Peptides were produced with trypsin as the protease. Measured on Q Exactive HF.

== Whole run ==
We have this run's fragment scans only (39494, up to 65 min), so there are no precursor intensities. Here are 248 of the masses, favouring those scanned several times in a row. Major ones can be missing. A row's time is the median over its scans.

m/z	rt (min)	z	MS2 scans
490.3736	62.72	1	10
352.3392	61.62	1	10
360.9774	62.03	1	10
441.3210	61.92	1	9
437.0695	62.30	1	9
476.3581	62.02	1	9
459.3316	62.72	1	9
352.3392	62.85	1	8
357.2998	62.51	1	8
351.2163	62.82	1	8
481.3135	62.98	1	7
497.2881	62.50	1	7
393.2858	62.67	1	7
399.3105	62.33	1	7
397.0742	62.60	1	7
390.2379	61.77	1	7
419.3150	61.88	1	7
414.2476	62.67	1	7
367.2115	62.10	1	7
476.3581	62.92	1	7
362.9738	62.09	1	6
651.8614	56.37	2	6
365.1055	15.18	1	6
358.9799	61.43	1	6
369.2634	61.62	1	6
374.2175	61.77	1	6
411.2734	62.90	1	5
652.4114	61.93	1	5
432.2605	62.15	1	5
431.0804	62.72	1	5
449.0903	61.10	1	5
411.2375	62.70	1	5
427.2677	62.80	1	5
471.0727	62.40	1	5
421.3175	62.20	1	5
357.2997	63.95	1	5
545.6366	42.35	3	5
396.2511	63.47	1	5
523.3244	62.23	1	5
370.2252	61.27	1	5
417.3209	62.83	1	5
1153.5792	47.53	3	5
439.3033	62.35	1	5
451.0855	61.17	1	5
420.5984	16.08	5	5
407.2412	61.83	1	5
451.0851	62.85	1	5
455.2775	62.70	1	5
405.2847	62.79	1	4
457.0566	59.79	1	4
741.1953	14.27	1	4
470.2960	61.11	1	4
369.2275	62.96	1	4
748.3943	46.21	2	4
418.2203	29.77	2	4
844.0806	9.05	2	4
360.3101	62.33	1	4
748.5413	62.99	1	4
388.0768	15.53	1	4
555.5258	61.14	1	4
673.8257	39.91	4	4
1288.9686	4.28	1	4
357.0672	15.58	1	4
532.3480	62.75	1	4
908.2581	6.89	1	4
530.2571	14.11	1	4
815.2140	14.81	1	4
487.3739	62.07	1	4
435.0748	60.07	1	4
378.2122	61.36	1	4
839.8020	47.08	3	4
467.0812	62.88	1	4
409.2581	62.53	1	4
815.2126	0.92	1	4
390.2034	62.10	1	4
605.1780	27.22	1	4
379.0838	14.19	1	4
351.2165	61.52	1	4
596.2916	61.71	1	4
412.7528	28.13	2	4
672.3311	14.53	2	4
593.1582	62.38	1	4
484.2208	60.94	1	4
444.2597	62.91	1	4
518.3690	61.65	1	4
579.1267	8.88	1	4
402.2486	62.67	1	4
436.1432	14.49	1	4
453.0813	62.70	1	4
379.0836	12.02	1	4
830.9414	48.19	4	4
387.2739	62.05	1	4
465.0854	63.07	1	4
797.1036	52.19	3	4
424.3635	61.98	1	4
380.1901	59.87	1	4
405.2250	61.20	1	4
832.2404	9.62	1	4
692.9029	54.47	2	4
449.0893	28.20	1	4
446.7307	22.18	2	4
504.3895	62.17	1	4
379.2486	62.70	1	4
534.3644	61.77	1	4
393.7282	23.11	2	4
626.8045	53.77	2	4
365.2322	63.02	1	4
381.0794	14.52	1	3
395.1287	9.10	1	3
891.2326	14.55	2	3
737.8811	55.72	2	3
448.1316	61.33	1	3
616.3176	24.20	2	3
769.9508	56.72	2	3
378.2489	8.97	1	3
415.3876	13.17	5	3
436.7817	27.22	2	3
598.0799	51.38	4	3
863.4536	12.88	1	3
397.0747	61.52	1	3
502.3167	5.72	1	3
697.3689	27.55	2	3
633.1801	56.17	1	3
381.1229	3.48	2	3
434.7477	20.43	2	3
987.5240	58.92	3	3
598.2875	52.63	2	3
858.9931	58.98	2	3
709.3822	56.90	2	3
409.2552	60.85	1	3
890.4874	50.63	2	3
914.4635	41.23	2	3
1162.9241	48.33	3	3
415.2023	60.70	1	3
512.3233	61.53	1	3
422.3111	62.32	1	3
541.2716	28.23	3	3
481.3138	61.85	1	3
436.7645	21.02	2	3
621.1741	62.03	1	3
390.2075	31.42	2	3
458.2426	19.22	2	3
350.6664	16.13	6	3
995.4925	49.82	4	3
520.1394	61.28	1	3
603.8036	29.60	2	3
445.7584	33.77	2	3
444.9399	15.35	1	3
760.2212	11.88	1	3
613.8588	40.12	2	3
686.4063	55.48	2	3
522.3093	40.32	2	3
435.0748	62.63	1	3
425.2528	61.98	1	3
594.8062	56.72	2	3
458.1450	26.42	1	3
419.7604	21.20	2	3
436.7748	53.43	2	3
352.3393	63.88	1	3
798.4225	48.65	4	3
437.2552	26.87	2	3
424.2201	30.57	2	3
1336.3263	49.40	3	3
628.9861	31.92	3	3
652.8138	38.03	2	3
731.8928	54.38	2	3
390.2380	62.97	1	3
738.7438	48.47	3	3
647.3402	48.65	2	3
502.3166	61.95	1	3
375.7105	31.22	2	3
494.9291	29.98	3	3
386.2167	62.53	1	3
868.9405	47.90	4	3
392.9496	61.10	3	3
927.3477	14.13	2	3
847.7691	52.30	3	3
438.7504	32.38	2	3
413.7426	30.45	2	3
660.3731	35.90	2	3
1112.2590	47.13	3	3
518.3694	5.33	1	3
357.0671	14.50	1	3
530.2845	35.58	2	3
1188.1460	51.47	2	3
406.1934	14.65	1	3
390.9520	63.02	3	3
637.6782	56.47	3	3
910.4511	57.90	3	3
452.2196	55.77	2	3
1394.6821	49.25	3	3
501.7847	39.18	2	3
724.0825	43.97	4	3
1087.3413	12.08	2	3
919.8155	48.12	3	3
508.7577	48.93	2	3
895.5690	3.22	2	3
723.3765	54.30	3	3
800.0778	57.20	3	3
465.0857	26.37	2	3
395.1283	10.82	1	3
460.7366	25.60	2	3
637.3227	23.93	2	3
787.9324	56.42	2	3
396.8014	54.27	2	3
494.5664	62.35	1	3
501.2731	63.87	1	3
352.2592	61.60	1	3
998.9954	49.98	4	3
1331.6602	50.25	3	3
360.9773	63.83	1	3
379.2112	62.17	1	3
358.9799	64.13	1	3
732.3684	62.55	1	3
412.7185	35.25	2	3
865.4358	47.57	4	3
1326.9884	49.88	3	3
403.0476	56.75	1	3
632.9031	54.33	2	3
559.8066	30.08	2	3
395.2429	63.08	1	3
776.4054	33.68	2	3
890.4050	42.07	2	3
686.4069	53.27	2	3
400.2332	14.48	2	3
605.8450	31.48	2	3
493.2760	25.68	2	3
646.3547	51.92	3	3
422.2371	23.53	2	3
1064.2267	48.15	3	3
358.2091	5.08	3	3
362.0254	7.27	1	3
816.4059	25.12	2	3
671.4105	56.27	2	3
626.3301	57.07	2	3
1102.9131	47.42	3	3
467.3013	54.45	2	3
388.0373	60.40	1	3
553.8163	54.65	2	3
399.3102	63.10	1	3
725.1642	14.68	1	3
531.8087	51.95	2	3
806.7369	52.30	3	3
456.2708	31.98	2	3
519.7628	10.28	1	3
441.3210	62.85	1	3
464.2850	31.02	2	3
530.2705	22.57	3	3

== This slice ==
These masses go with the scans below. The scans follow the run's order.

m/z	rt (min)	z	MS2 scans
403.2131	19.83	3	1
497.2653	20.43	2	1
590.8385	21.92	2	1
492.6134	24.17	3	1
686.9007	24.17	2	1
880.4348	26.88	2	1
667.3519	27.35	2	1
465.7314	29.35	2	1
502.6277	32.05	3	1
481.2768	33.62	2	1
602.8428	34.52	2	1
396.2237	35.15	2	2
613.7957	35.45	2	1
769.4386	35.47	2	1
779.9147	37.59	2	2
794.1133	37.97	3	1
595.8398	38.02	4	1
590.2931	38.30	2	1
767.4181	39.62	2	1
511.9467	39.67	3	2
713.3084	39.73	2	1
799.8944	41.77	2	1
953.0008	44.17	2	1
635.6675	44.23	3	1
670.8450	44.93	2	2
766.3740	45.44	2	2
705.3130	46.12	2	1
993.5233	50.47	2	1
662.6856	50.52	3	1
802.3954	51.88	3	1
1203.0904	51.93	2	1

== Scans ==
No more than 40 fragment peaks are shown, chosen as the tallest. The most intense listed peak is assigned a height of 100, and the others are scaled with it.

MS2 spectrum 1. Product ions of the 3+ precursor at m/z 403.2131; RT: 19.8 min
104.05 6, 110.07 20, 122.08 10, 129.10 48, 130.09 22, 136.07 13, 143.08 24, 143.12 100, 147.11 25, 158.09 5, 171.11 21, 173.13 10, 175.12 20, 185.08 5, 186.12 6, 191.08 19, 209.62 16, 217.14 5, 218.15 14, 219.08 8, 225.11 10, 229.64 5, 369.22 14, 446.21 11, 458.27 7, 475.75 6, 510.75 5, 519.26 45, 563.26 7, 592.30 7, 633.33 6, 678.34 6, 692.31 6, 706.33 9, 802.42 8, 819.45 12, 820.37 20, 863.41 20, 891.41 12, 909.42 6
What each peak is:
mz,ion
104.05,imm. M
129.10,y1-H2O
130.09,y1-NH3
136.07,imm. Y
143.12,a2
147.11,y1
171.11,b2
191.08,int SM-CO
218.15,y2
219.08,int SM
446.21,int SMAR
475.75,y8++
510.75,y9-NH3++
519.26,y9++
592.30,y5
802.42,y7-NH3
819.45,y7
Candidate: AVSMARPYNAK (confident, 99%)

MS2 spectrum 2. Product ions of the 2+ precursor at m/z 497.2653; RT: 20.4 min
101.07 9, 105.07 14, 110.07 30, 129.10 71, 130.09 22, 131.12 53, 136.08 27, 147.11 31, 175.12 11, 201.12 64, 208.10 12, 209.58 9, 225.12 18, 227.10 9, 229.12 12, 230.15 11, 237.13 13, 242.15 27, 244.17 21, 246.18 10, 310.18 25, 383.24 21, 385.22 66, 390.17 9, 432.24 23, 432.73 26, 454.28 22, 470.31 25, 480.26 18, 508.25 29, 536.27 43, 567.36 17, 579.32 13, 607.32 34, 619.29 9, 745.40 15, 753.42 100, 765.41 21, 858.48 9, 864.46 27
What each peak is:
mz,ion
129.10,y1-H2O
130.09,y1-NH3
136.08,imm. Y
147.11,y1
201.12,a2
229.12,b2
310.18,y2
390.17,int PEY
536.27,y4
765.41,y6
Candidate: DLTKPEYK (confident, 98%)
Looks chimeric with: LQGEIAHVK [z=2] - b2 242.15, y2 246.18, y3 383.24, y4 454.28, y5 567.36, y7 753.42

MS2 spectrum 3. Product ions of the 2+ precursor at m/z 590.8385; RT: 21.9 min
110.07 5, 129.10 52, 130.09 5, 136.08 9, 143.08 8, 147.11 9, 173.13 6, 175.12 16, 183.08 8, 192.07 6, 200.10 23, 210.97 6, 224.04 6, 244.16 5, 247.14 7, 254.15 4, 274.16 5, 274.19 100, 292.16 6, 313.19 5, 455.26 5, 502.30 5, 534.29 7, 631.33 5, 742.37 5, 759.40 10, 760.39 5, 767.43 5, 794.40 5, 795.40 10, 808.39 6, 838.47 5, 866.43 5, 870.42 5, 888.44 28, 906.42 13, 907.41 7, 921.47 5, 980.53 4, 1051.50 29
What each peak is:
mz,ion
110.07,imm. H
129.10,y1-H2O
130.09,y1-NH3
147.11,y1
173.13,a2
244.16,a3
254.15,b3-H2O
455.26,y8++
534.29,y10++
767.43,y6
808.39,b8
838.47,y7
921.47,b9
980.53,y9
Candidate: ISAAAHQELIK (probable, 90%)

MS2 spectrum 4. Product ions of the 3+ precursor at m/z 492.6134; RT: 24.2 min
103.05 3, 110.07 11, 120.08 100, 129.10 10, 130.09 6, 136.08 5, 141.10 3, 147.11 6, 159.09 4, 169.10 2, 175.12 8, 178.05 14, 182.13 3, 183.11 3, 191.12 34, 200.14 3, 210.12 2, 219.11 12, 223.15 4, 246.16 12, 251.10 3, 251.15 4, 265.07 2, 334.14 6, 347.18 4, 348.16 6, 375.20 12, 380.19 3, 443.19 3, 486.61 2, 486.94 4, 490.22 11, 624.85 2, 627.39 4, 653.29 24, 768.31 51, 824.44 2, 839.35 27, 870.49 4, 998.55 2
What each peak is:
mz,ion
110.07,imm. H
129.10,y1-H2O
130.09,y1-NH3
147.11,y1
159.09,imm. W
200.14,a2
210.12,b2-H2O
347.18,b3-H2O
348.16,b3-NH3
486.61,prec-H2O+++
486.94,prec-NH3+++
624.85,y10++
627.39,y5
870.49,y7
998.55,y8
Candidate: QVHIQGWQRPVK (probable, 90%)

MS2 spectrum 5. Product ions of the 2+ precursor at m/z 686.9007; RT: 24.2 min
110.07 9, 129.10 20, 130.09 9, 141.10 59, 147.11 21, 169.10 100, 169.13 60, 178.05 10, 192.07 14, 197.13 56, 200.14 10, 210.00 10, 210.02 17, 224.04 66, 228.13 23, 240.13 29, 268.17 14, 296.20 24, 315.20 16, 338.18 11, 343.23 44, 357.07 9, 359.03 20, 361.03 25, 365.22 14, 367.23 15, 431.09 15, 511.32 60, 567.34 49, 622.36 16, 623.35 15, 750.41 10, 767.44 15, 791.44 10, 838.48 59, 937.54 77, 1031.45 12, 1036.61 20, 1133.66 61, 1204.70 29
What each peak is:
mz,ion
129.10,y1-H2O
130.09,y1-NH3
141.10,a2
147.11,y1
169.10,b2
169.13,int PV-CO
197.13,int PV
240.13,b3
268.17,int APV
296.20,int PVV
343.23,y3
365.22,int PAPV
367.23,int APVV
511.32,y5
567.34,y11++
622.36,y6-NH3
623.35,int PVVAQQ
750.41,y7-NH3
767.44,y7
838.48,y8
937.54,y9
1036.61,y10
1133.66,y11
1204.70,y12
Candidate: APAPVVAQQPAPVK (confident, 99%)

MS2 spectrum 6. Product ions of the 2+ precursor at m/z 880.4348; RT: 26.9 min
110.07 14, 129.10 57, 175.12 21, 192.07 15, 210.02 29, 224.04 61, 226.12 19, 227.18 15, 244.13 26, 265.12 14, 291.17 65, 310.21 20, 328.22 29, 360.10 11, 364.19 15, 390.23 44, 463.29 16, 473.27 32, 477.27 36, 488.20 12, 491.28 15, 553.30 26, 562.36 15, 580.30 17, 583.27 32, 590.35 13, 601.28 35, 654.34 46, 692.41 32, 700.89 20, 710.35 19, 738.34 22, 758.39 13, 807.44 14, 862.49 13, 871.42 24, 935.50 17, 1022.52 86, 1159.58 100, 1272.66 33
What each peak is:
mz,ion
110.07,imm. H
175.12,y1
244.13,int DK
360.10,b3
488.20,b4
580.30,y10++
583.27,b5-H2O
601.28,b5
692.41,y6
700.89,y12++
710.35,a6
738.34,b6
758.39,y13++
807.44,y7
871.42,prec-H2O++
935.50,y8
1022.52,y9
1159.58,y10
1272.66,y11
Candidate: DEDKLHSQDIAYVAR (confident, 99%)

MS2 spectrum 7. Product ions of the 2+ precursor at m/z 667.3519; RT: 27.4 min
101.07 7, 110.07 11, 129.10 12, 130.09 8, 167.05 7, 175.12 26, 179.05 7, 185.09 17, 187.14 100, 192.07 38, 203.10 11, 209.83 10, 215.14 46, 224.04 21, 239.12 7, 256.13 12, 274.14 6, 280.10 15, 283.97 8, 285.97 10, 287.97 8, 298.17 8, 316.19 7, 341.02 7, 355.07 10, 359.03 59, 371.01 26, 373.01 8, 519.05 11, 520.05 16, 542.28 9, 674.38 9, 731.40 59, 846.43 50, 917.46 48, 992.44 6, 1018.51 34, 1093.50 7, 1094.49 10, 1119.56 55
What each peak is:
mz,ion
175.12,y1
185.09,int TT-H2O
187.14,a2
203.10,int TT
215.14,b2
256.13,int TTA-H2O
274.14,int TTA
298.17,b3-H2O
316.19,b3
674.38,y6
731.40,y7
846.43,y8
1018.51,y10
1119.56,y11
Candidate: TLTTADGGTVIER (confident, 99%)

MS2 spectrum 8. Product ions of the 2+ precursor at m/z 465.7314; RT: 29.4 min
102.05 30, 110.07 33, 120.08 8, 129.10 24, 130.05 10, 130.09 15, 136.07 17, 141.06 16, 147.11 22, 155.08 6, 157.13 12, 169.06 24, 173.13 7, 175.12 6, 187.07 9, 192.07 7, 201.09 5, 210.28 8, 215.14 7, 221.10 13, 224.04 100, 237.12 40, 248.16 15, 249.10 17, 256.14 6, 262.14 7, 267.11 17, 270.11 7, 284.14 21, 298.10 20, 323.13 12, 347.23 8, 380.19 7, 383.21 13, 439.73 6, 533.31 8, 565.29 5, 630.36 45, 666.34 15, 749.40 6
What each peak is:
mz,ion
120.08,imm. F
129.10,y1-H2O
130.09,y1-NH3
136.07,imm. Y
147.11,y1
237.12,a2
262.14,y2
565.29,y5
666.34,y6
Candidate: TYTVGFDK (confident, 99%)

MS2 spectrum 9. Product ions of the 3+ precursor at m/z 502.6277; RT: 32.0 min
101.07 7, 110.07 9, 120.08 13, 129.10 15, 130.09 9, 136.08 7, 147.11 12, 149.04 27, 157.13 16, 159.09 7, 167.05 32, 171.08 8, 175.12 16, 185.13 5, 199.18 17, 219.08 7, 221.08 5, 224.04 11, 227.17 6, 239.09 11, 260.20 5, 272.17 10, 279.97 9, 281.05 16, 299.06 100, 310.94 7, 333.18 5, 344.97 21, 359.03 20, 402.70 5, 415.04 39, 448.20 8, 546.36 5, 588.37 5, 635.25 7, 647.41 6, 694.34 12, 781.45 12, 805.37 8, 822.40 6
What each peak is:
mz,ion
101.07,imm. Q
110.07,imm. H
129.10,y1-H2O
130.09,y1-NH3
147.11,y1
588.37,y5
Candidate: IEHALGTPVQTLVK (possible, 60%)

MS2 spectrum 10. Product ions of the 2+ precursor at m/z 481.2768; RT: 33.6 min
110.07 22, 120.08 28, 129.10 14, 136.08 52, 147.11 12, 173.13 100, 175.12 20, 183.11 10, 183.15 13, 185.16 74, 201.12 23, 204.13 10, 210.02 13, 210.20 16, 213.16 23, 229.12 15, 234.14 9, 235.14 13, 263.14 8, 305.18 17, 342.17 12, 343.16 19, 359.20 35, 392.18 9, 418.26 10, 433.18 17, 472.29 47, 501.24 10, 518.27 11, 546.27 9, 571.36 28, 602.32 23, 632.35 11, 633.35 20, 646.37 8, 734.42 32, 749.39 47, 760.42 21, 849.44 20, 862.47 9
What each peak is:
mz,ion
120.08,imm. F
129.10,y1-H2O
147.11,y1
185.16,a2
204.13,y2
213.16,b2
433.18,int FGNN
602.32,y6
749.39,y7
862.47,y8
Candidate: VLFGNNIGK (confident, 99%)

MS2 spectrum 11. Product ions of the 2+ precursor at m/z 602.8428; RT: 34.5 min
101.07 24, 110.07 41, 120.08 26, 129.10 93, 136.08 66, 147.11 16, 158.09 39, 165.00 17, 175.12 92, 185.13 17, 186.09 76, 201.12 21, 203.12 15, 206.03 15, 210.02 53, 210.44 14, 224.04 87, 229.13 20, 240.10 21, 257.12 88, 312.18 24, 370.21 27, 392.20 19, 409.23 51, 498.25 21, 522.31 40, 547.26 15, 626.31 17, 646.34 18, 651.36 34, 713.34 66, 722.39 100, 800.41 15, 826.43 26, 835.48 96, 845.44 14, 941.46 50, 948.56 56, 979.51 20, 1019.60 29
What each peak is:
mz,ion
110.07,imm. H
158.09,a2
175.12,y1
185.13,int AL
186.09,b2
229.13,a3
240.10,b3-NH3
257.12,b3
312.18,y2
370.21,b4
392.20,y3-NH3
409.23,y3
522.31,y4
651.36,y5
722.39,y6
835.48,y7
948.56,y8
1019.60,y9
Candidate: NAALLAEIPHR (confident, 99%)

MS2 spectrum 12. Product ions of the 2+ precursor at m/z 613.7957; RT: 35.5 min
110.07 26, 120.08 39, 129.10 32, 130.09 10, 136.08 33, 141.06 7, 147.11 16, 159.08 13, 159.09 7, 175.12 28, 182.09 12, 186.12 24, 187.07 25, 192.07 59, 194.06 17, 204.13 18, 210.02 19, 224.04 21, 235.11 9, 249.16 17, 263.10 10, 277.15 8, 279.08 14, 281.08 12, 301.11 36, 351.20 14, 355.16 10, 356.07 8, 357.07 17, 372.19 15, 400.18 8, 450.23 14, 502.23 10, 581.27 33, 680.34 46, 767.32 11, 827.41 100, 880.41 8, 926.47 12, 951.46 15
What each peak is:
mz,ion
120.08,imm. F
159.08,a2
175.12,y1
187.07,b2
301.11,b3
372.19,a4
400.18,b4
450.23,y4
581.27,y5
680.34,y6
827.41,y7
926.47,y8
Candidate: GENVFVMTSSR (confident, 99%)

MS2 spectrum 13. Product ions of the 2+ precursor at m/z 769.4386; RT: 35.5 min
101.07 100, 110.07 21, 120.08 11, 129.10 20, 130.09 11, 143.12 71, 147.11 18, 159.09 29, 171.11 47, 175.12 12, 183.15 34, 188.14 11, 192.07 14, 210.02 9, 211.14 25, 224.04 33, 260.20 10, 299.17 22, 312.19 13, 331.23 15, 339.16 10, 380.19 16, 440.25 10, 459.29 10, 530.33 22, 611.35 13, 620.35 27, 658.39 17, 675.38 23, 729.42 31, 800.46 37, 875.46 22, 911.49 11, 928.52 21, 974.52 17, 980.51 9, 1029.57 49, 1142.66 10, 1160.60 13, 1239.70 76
What each peak is:
mz,ion
101.07,imm. Q
129.10,y1-H2O
130.09,y1-NH3
143.12,a2
147.11,y1
171.11,b2
183.15,int PL-CO
211.14,int PL
260.20,y2
299.17,b3
312.19,int PLT
331.23,y3
440.25,int QPLT
459.29,y4
530.33,y5
611.35,y12-H2O++
620.35,y12++
658.39,y6
675.38,y13-H2O++
729.42,y7
800.46,y8
911.49,y9-NH3
928.52,y9
1029.57,y10
1142.66,y11
1239.70,y12
Candidate: GLQPLTQAAQAQALK (confident, 99%)

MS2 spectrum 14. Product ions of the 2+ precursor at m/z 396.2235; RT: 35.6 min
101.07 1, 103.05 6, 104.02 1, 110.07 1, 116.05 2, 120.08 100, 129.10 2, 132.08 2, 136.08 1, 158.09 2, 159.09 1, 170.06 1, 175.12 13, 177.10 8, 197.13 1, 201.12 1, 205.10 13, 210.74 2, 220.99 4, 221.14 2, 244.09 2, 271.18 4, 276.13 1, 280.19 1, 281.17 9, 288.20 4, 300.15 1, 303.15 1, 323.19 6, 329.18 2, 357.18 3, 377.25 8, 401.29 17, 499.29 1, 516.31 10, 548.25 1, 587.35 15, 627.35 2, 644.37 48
What each peak is:
mz,ion
120.08,imm. F
158.09,y1-NH3
175.12,y1
177.10,a2
205.10,b2
244.09,int GAD
271.18,y2-NH3
276.13,b3
288.20,y2
300.15,int ADI
357.18,int GADI
401.29,y3
499.29,y4-NH3
516.31,y4
587.35,y5
627.35,y6-NH3
644.37,y6
Candidate: FGADILR (confident, 98%)

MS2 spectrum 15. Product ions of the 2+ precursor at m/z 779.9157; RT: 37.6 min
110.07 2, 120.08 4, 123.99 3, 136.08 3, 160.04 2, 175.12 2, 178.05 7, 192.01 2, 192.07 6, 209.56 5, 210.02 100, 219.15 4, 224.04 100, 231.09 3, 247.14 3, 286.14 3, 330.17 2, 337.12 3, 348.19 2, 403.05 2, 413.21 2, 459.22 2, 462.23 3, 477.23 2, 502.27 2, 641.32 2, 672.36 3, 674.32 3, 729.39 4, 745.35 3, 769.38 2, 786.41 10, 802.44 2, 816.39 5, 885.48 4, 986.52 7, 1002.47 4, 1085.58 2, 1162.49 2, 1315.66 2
What each peak is:
mz,ion
110.07,imm. H
136.08,imm. Y
175.12,y1
286.14,b3
672.36,y12-NH3++
729.39,y13++
802.44,y6
Candidate: TPSAETGLHTLIYR (possible, 45%) or TPSAETGLHTLLYR (possible, 45%)
These differ only by I and L, which have the same mass.

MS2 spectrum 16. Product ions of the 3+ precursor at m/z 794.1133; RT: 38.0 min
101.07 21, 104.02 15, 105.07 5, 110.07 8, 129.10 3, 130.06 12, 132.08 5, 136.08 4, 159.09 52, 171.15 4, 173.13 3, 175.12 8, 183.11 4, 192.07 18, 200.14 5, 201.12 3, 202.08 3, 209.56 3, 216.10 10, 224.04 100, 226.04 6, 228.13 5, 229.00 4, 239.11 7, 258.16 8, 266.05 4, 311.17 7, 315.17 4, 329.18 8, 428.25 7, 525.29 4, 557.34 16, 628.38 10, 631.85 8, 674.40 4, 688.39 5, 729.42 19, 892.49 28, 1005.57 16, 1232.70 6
What each peak is:
mz,ion
101.07,imm. Q
110.07,imm. H
136.08,imm. Y
173.13,a2
175.12,y1
183.11,b2-H2O
201.12,b2
311.17,b3-H2O
315.17,int SQV
329.18,b3
428.25,b4
525.29,b9++
557.34,y5
628.38,y6
631.85,b11++
688.39,b12++
729.42,y7
892.49,y8
1005.57,y9
1232.70,y11
Candidate: LSQVIDKHQVNILYTAPTAIR (confident, 99%)

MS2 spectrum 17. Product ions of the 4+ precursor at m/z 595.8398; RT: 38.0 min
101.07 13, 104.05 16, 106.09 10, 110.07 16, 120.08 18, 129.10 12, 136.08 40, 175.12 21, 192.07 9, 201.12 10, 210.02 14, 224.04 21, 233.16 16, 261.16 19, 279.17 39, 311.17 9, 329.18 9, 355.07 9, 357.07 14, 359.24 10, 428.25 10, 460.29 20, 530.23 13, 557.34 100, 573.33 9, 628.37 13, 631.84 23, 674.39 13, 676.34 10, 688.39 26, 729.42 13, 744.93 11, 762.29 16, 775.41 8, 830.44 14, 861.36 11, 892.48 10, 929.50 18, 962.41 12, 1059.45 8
The same neutral mass as scan 16, at another charge and at about the same time. Recurring here: scan 16's b3, b4, b11++, b12++, y1, y5, y6 and y7.
What each peak is:
mz,ion
101.07,imm. Q
110.07,imm. H
136.08,imm. Y
175.12,y1
201.12,b2
279.17,y5++
311.17,b3-H2O
329.18,b3
359.24,y3
428.25,b4
460.29,y4
557.34,y5
628.37,y6
631.84,b11++
688.39,b12++
729.42,y7
744.93,b13++
Candidate: LSQVIDKHQVNILYTAPTAIR (confident, 99%)

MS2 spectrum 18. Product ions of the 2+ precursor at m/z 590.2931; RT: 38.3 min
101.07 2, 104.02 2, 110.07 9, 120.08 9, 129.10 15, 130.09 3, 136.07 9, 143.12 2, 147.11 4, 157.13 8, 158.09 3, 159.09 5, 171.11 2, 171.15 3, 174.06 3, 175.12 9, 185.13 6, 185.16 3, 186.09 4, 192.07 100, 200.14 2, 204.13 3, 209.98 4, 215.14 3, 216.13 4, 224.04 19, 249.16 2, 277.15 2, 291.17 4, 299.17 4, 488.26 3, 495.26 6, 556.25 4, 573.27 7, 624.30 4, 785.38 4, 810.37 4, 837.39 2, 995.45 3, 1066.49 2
What each peak is:
mz,ion
120.08,imm. F
157.13,a2
159.09,imm. W
185.13,b2
204.13,y2
291.17,y3
299.17,b3
495.26,y5
624.30,y6
810.37,y7
995.45,y9
1066.49,y10
Candidate: LANAWEGFSKG (confident, 99%)

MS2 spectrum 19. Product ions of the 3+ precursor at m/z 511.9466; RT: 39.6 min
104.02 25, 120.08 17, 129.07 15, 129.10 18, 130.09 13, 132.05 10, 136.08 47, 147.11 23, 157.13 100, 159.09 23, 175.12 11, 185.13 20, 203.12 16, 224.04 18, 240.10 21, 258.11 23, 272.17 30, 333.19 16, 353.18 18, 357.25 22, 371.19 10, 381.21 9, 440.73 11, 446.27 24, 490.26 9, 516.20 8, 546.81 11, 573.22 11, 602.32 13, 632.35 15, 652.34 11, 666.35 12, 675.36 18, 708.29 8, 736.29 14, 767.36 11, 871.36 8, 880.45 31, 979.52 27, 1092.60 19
What each peak is:
mz,ion
120.08,imm. F
129.10,y1-H2O
130.09,y1-NH3
147.11,y1
157.13,a2
185.13,b2
240.10,int EQ-H2O
258.11,int EQ
353.18,int IEQ-H2O
371.19,int IEQ
381.21,y3
440.73,y7++
490.26,y8++
546.81,y9++
602.32,y10-NH3++
652.34,y5
666.35,y11-H2O++
675.36,y11++
767.36,y6
880.45,y7
979.52,y8
1092.60,y9
Candidate: AIEQLVLDRDSFK (confident, 99%)
Looks chimeric with: RDEDGYYWITGR [z=3] - y1 175.12, y3 333.19, y4 446.27, b4 516.20, b5 573.22, y5 632.35, b6 736.29

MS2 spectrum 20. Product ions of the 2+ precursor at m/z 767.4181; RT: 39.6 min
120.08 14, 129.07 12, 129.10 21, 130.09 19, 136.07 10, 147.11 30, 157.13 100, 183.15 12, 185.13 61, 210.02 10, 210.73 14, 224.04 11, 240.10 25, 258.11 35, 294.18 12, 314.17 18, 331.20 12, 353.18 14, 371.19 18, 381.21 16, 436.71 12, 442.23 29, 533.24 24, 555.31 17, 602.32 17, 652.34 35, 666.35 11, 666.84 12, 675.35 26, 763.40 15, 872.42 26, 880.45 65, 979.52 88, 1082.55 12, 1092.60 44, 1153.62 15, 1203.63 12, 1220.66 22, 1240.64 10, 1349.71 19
The same neutral mass as scan 19, at another charge and at about the same time. Shared peaks include that scan's b2, y1, y3, y5, y7, y8, y9 and y11++.
What each peak is:
mz,ion
120.08,imm. F
129.10,y1-H2O
130.09,y1-NH3
147.11,y1
157.13,a2
185.13,b2
240.10,int EQ-H2O
258.11,int EQ
294.18,y2
314.17,b3
353.18,int IEQ-H2O
371.19,int IEQ
381.21,y3
442.23,b4
555.31,b5
602.32,y10-NH3++
652.34,y5
666.35,y11-H2O++
666.84,y11-NH3++
675.35,y11++
880.45,y7
979.52,y8
1092.60,y9
1153.62,b10
1203.63,y10-NH3
1220.66,y10
1240.64,b11
1349.71,y11
Candidate: AIEQLVLDRDSFK (confident, 99%)

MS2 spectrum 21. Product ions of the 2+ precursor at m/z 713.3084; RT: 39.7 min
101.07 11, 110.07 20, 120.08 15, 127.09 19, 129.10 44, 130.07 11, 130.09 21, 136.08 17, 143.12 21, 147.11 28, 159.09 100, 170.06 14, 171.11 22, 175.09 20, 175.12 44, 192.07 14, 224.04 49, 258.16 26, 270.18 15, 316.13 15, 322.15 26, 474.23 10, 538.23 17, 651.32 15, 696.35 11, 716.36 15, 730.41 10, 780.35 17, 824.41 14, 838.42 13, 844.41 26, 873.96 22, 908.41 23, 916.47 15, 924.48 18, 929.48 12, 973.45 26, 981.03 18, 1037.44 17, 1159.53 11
What each peak is:
mz,ion
101.07,imm. Q
159.09,imm. W
175.09,a2
175.12,y1
258.16,y2-CH4SO
322.15,y2
474.23,y4-CH4SO
538.23,y4
651.32,y5
780.35,y6
844.41,y7-CH4SO
908.41,y7
973.45,y8-CH4SO
1037.44,y8
1159.53,y9-CH4SO
Candidate: AMWEQELTDM[Oxidation]R (confident, 99%)

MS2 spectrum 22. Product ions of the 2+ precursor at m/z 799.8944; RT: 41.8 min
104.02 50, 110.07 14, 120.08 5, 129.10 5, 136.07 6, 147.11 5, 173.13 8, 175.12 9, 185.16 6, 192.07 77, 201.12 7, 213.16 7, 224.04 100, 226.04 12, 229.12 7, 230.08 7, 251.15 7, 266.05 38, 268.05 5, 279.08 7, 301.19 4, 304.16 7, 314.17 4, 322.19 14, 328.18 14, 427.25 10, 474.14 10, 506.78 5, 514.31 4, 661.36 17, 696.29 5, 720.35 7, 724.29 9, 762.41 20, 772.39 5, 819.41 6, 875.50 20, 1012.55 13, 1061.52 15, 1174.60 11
What each peak is:
mz,ion
110.07,imm. H
120.08,imm. F
175.12,y1
230.08,b2
322.19,y2
474.14,b4
506.78,y8++
661.36,y5
696.29,a6
724.29,b6
762.41,y6
875.50,y7
1012.55,y8
Candidate: NDEDLHLTPIEFR (confident, 99%)

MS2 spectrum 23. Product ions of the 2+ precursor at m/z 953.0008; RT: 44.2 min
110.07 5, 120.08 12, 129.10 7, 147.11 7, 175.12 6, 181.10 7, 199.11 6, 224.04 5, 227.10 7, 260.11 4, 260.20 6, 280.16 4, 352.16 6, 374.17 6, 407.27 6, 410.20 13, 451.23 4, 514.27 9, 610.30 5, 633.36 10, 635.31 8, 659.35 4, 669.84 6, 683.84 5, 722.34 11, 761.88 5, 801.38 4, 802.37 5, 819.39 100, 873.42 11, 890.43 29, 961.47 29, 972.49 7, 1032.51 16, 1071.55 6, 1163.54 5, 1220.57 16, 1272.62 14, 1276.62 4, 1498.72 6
What each peak is:
mz,ion
120.08,imm. F
129.10,y1-H2O
147.11,y1
260.20,y2
374.17,int PEF
407.27,y3
514.27,b5
633.36,y5
873.42,b8
972.49,b9
1071.55,b10
1272.62,b12
1498.72,b14
Candidate: RGSNVPFDVVSNPEFLK (confident, 99%)

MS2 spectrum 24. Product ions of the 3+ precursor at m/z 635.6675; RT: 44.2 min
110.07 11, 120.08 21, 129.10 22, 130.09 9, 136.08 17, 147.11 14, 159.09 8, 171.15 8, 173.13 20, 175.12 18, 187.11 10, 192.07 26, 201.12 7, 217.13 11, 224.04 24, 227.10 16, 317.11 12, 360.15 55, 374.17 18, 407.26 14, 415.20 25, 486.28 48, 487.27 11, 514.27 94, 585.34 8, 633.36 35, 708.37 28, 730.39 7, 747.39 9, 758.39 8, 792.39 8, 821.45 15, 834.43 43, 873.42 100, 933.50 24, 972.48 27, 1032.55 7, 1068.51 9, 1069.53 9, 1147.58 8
Same neutral mass as scan 23, in a different charge state and at about the same time. Recurring here: scan 23's b5, b8, b9, y1, y3 and y5.
What each peak is:
mz,ion
120.08,imm. F
129.10,y1-H2O
130.09,y1-NH3
147.11,y1
187.11,int VS
227.10,int PE
360.15,int PFD
374.17,int PEF
407.26,y3
415.20,b4
486.28,a5
514.27,b5
633.36,y5
747.39,y6
758.39,b7
834.43,y7
873.42,b8
933.50,y8
972.48,b9
1147.58,y10
Candidate: RGSNVPFDVVSNPEFLK (confident, 99%)

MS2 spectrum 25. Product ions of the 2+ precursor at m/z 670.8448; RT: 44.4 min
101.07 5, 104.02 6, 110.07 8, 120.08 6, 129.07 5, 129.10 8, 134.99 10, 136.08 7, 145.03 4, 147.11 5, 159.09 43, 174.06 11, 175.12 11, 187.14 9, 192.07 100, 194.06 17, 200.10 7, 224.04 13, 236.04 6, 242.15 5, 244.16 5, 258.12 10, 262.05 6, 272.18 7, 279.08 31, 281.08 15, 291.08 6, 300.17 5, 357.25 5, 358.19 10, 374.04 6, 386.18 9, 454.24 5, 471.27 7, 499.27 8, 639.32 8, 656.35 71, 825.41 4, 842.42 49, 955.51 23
What each peak is:
mz,ion
101.07,a2
129.07,b2
159.09,imm. W
175.12,y1
200.10,b3
258.12,int AW
272.18,int WL-CO
300.17,int WL
358.19,a4
386.18,b4
471.27,a5
499.27,b5
639.32,y5-NH3
656.35,y5
842.42,y6
955.51,y7
Candidate: GAAWLWPQQQR (confident, 99%)

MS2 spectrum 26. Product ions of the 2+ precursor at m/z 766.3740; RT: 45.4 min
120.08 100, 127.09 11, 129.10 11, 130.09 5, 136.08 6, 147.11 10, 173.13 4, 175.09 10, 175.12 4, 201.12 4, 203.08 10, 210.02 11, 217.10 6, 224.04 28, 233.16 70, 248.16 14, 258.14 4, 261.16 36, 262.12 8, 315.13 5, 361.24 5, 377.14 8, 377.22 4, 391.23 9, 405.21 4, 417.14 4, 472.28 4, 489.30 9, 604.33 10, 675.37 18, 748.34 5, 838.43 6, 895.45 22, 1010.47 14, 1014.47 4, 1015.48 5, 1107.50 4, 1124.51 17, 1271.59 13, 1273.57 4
What each peak is:
mz,ion
120.08,imm. F
129.10,y1-H2O
130.09,y1-NH3
136.08,imm. Y
147.11,y1
233.16,a2
248.16,y2
261.16,b2
262.12,int FN
315.13,int ADQ
361.24,y3
377.14,int FNN[Deamidated]
472.28,y4-NH3
489.30,y4
604.33,y5
675.37,y6
838.43,y7
895.45,y8
1010.47,y9
1107.50,y10-NH3
1124.51,y10
1271.59,y11
Candidate: FLFNN[Deamidated]GYADQITK (confident, 99%)

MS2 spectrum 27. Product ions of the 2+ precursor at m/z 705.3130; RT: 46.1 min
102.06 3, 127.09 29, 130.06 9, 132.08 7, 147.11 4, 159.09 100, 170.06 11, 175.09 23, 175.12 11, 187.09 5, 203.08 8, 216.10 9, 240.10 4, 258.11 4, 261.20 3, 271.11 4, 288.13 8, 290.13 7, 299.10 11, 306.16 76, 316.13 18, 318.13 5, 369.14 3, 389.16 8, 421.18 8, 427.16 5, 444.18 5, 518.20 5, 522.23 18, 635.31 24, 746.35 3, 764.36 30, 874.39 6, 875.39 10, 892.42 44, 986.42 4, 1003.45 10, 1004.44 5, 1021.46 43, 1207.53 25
Compared with scan 21, the neutral mass is about 15.99 Da lighter. Recurring here: that scan's y1. Moved by the same mass: scan 21's y2 to 306.16, y4 to 522.23, y5 to 635.31, y6 to 764.36, y7 to 892.42.
What each peak is:
mz,ion
102.06,imm. E
159.09,imm. W
175.09,a2
175.12,y1
203.08,b2
240.10,int EQ-H2O
258.11,int EQ
288.13,int WE-CO
290.13,int MW-CO
306.16,y2
316.13,int WE
318.13,int MW
389.16,b3
421.18,y3
444.18,int WEQ
518.20,b4
522.23,y4
635.31,y5
746.35,y6-H2O
764.36,y6
875.39,y7-NH3
892.42,y7
1003.45,y8-H2O
1004.44,y8-NH3
1021.46,y8
1207.53,y9
Candidate: AMWEQELTDMR (confident, 99%)

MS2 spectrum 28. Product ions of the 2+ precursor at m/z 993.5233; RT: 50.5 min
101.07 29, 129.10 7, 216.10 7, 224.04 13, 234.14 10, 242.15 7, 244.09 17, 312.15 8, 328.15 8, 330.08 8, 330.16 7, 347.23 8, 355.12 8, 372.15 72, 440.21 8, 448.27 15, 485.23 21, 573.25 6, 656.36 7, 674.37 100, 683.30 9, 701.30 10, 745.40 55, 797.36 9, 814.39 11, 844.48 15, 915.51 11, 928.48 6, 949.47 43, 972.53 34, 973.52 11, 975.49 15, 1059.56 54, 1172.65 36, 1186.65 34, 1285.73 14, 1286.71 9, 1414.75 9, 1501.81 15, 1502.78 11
What each peak is:
mz,ion
101.07,imm. Q
129.10,y1-H2O
216.10,a2
234.14,y2
242.15,int QI
244.09,b2
312.15,int ISE-H2O
328.15,int PET
330.16,int ISE
347.23,y3
355.12,b3-NH3
372.15,b3
448.27,y4
485.23,b4
656.36,y6-H2O
674.37,y6
683.30,b6-H2O
701.30,b6
745.40,y7
797.36,b7-NH3
814.39,b7
844.48,y8
915.51,y9
972.53,y10
1059.56,y11
1172.65,y12
1285.73,y13
1501.81,y15
Candidate: NEQISELLSGAVAPETLSK (confident, 99%)

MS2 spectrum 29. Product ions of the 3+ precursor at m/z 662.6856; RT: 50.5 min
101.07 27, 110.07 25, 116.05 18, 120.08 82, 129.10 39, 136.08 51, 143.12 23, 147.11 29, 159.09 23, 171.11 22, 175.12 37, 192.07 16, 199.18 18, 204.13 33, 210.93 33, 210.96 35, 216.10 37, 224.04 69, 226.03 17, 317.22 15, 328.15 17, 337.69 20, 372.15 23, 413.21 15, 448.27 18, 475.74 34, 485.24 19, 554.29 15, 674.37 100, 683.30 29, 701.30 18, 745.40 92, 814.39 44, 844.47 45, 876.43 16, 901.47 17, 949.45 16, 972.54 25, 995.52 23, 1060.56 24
Same neutral mass as scan 28, at another charge and at about the same time. Shared peaks include that scan's b4, b6, b7, y4, y6, y7, y8 and y10.
What each peak is:
mz,ion
101.07,imm. Q
129.10,y1-H2O
147.11,y1
216.10,a2
328.15,int PET
337.69,y6++
372.15,b3
448.27,y4
485.24,b4
674.37,y6
683.30,b6-H2O
701.30,b6
745.40,y7
814.39,b7
844.47,y8
972.54,y10
Candidate: NEQISELLSGAVAPETLSK (confident, 99%)

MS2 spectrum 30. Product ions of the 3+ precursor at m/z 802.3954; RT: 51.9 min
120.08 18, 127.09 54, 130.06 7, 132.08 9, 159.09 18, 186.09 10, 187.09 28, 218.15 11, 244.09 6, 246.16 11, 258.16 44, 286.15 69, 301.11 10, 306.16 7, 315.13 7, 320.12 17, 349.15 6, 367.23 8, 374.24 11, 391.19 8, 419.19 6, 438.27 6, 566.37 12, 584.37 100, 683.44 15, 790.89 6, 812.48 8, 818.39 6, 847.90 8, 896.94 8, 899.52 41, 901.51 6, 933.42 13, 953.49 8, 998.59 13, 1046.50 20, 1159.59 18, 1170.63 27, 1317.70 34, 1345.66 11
What each peak is:
mz,ion
120.08,imm. F
159.09,imm. W
186.09,b2
246.16,y2
301.11,b3
315.13,int DQA
349.15,int NSF
818.39,y7
896.94,y15++
933.42,y8
953.49,y16++
1046.50,y9
1159.59,y10
1345.66,y11
Candidate: ANDQALVNSFWLLDDEKAEAR (confident, 99%)
Looks chimeric with: VWFGDVSEVPLGVAK [z=2] - y2 218.15, b2 286.15, y4 374.24, y6 584.37, y7 683.44, y8 812.48, y9 899.52, y10 998.59, y12 1170.63, y13 1317.70

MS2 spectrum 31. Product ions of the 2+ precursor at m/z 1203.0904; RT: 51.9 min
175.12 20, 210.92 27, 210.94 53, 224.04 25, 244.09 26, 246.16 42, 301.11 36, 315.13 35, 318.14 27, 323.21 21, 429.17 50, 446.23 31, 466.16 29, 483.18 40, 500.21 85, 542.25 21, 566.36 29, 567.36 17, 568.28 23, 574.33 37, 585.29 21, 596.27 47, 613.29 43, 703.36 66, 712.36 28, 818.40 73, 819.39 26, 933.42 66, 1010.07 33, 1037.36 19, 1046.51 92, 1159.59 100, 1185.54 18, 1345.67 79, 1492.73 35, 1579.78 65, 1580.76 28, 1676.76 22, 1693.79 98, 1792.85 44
The same neutral mass as scan 30, at another charge and at about the same time. Recurring here: scan 30's b3, y2, y7, y8, y9, y10 and y11.
What each peak is:
mz,ion
175.12,y1
244.09,int DQ
246.16,y2
301.11,b3
315.13,int DQA
429.17,b4
446.23,y4
483.18,b5-NH3
500.21,b5
574.33,y5
596.27,b6-NH3
613.29,b6
703.36,y6
712.36,b7
818.40,y7
933.42,y8
1046.51,y9
1159.59,y10
1345.67,y11
1492.73,y12
1579.78,y13
1676.76,y14-NH3
1693.79,y14
1792.85,y15
Candidate: ANDQALVNSFWLLDDEKAEAR (confident, 99%)

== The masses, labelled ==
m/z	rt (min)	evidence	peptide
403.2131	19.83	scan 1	AVSMARPYNAK
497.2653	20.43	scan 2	DLTKPEYK
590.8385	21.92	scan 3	ISAAAHQELIK
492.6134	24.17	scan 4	QVHIQGWQRPVK
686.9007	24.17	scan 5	APAPVVAQQPAPVK
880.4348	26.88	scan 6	DEDKLHSQDIAYVAR
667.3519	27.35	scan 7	TLTTADGGTVIER
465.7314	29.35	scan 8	TYTVGFDK
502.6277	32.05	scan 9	IEHALGTPVQTLVK (uncertain)
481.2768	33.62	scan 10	VLFGNNIGK
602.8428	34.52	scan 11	NAALLAEIPHR
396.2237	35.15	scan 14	FGADILR
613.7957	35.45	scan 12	GENVFVMTSSR
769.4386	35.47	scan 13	GLQPLTQAAQAQALK
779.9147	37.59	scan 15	TPSAETGLHTLIYR (I or L uncertain)
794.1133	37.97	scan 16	LSQVIDKHQVNILYTAPTAIR
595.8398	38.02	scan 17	LSQVIDKHQVNILYTAPTAIR
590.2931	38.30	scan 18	LANAWEGFSKG
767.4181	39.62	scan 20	AIEQLVLDRDSFK
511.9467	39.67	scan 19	AIEQLVLDRDSFK
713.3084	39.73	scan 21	AMWEQELTDM[Oxidation]R
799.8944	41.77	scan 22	NDEDLHLTPIEFR
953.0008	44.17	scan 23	RGSNVPFDVVSNPEFLK
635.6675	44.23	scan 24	RGSNVPFDVVSNPEFLK
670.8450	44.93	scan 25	GAAWLWPQQQR
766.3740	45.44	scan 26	FLFNN[Deamidated]GYADQITK
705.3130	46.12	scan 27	AMWEQELTDMR
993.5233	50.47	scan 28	NEQISELLSGAVAPETLSK
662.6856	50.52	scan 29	NEQISELLSGAVAPETLSK
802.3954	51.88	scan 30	ANDQALVNSFWLLDDEKAEAR
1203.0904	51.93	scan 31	ANDQALVNSFWLLDDEKAEAR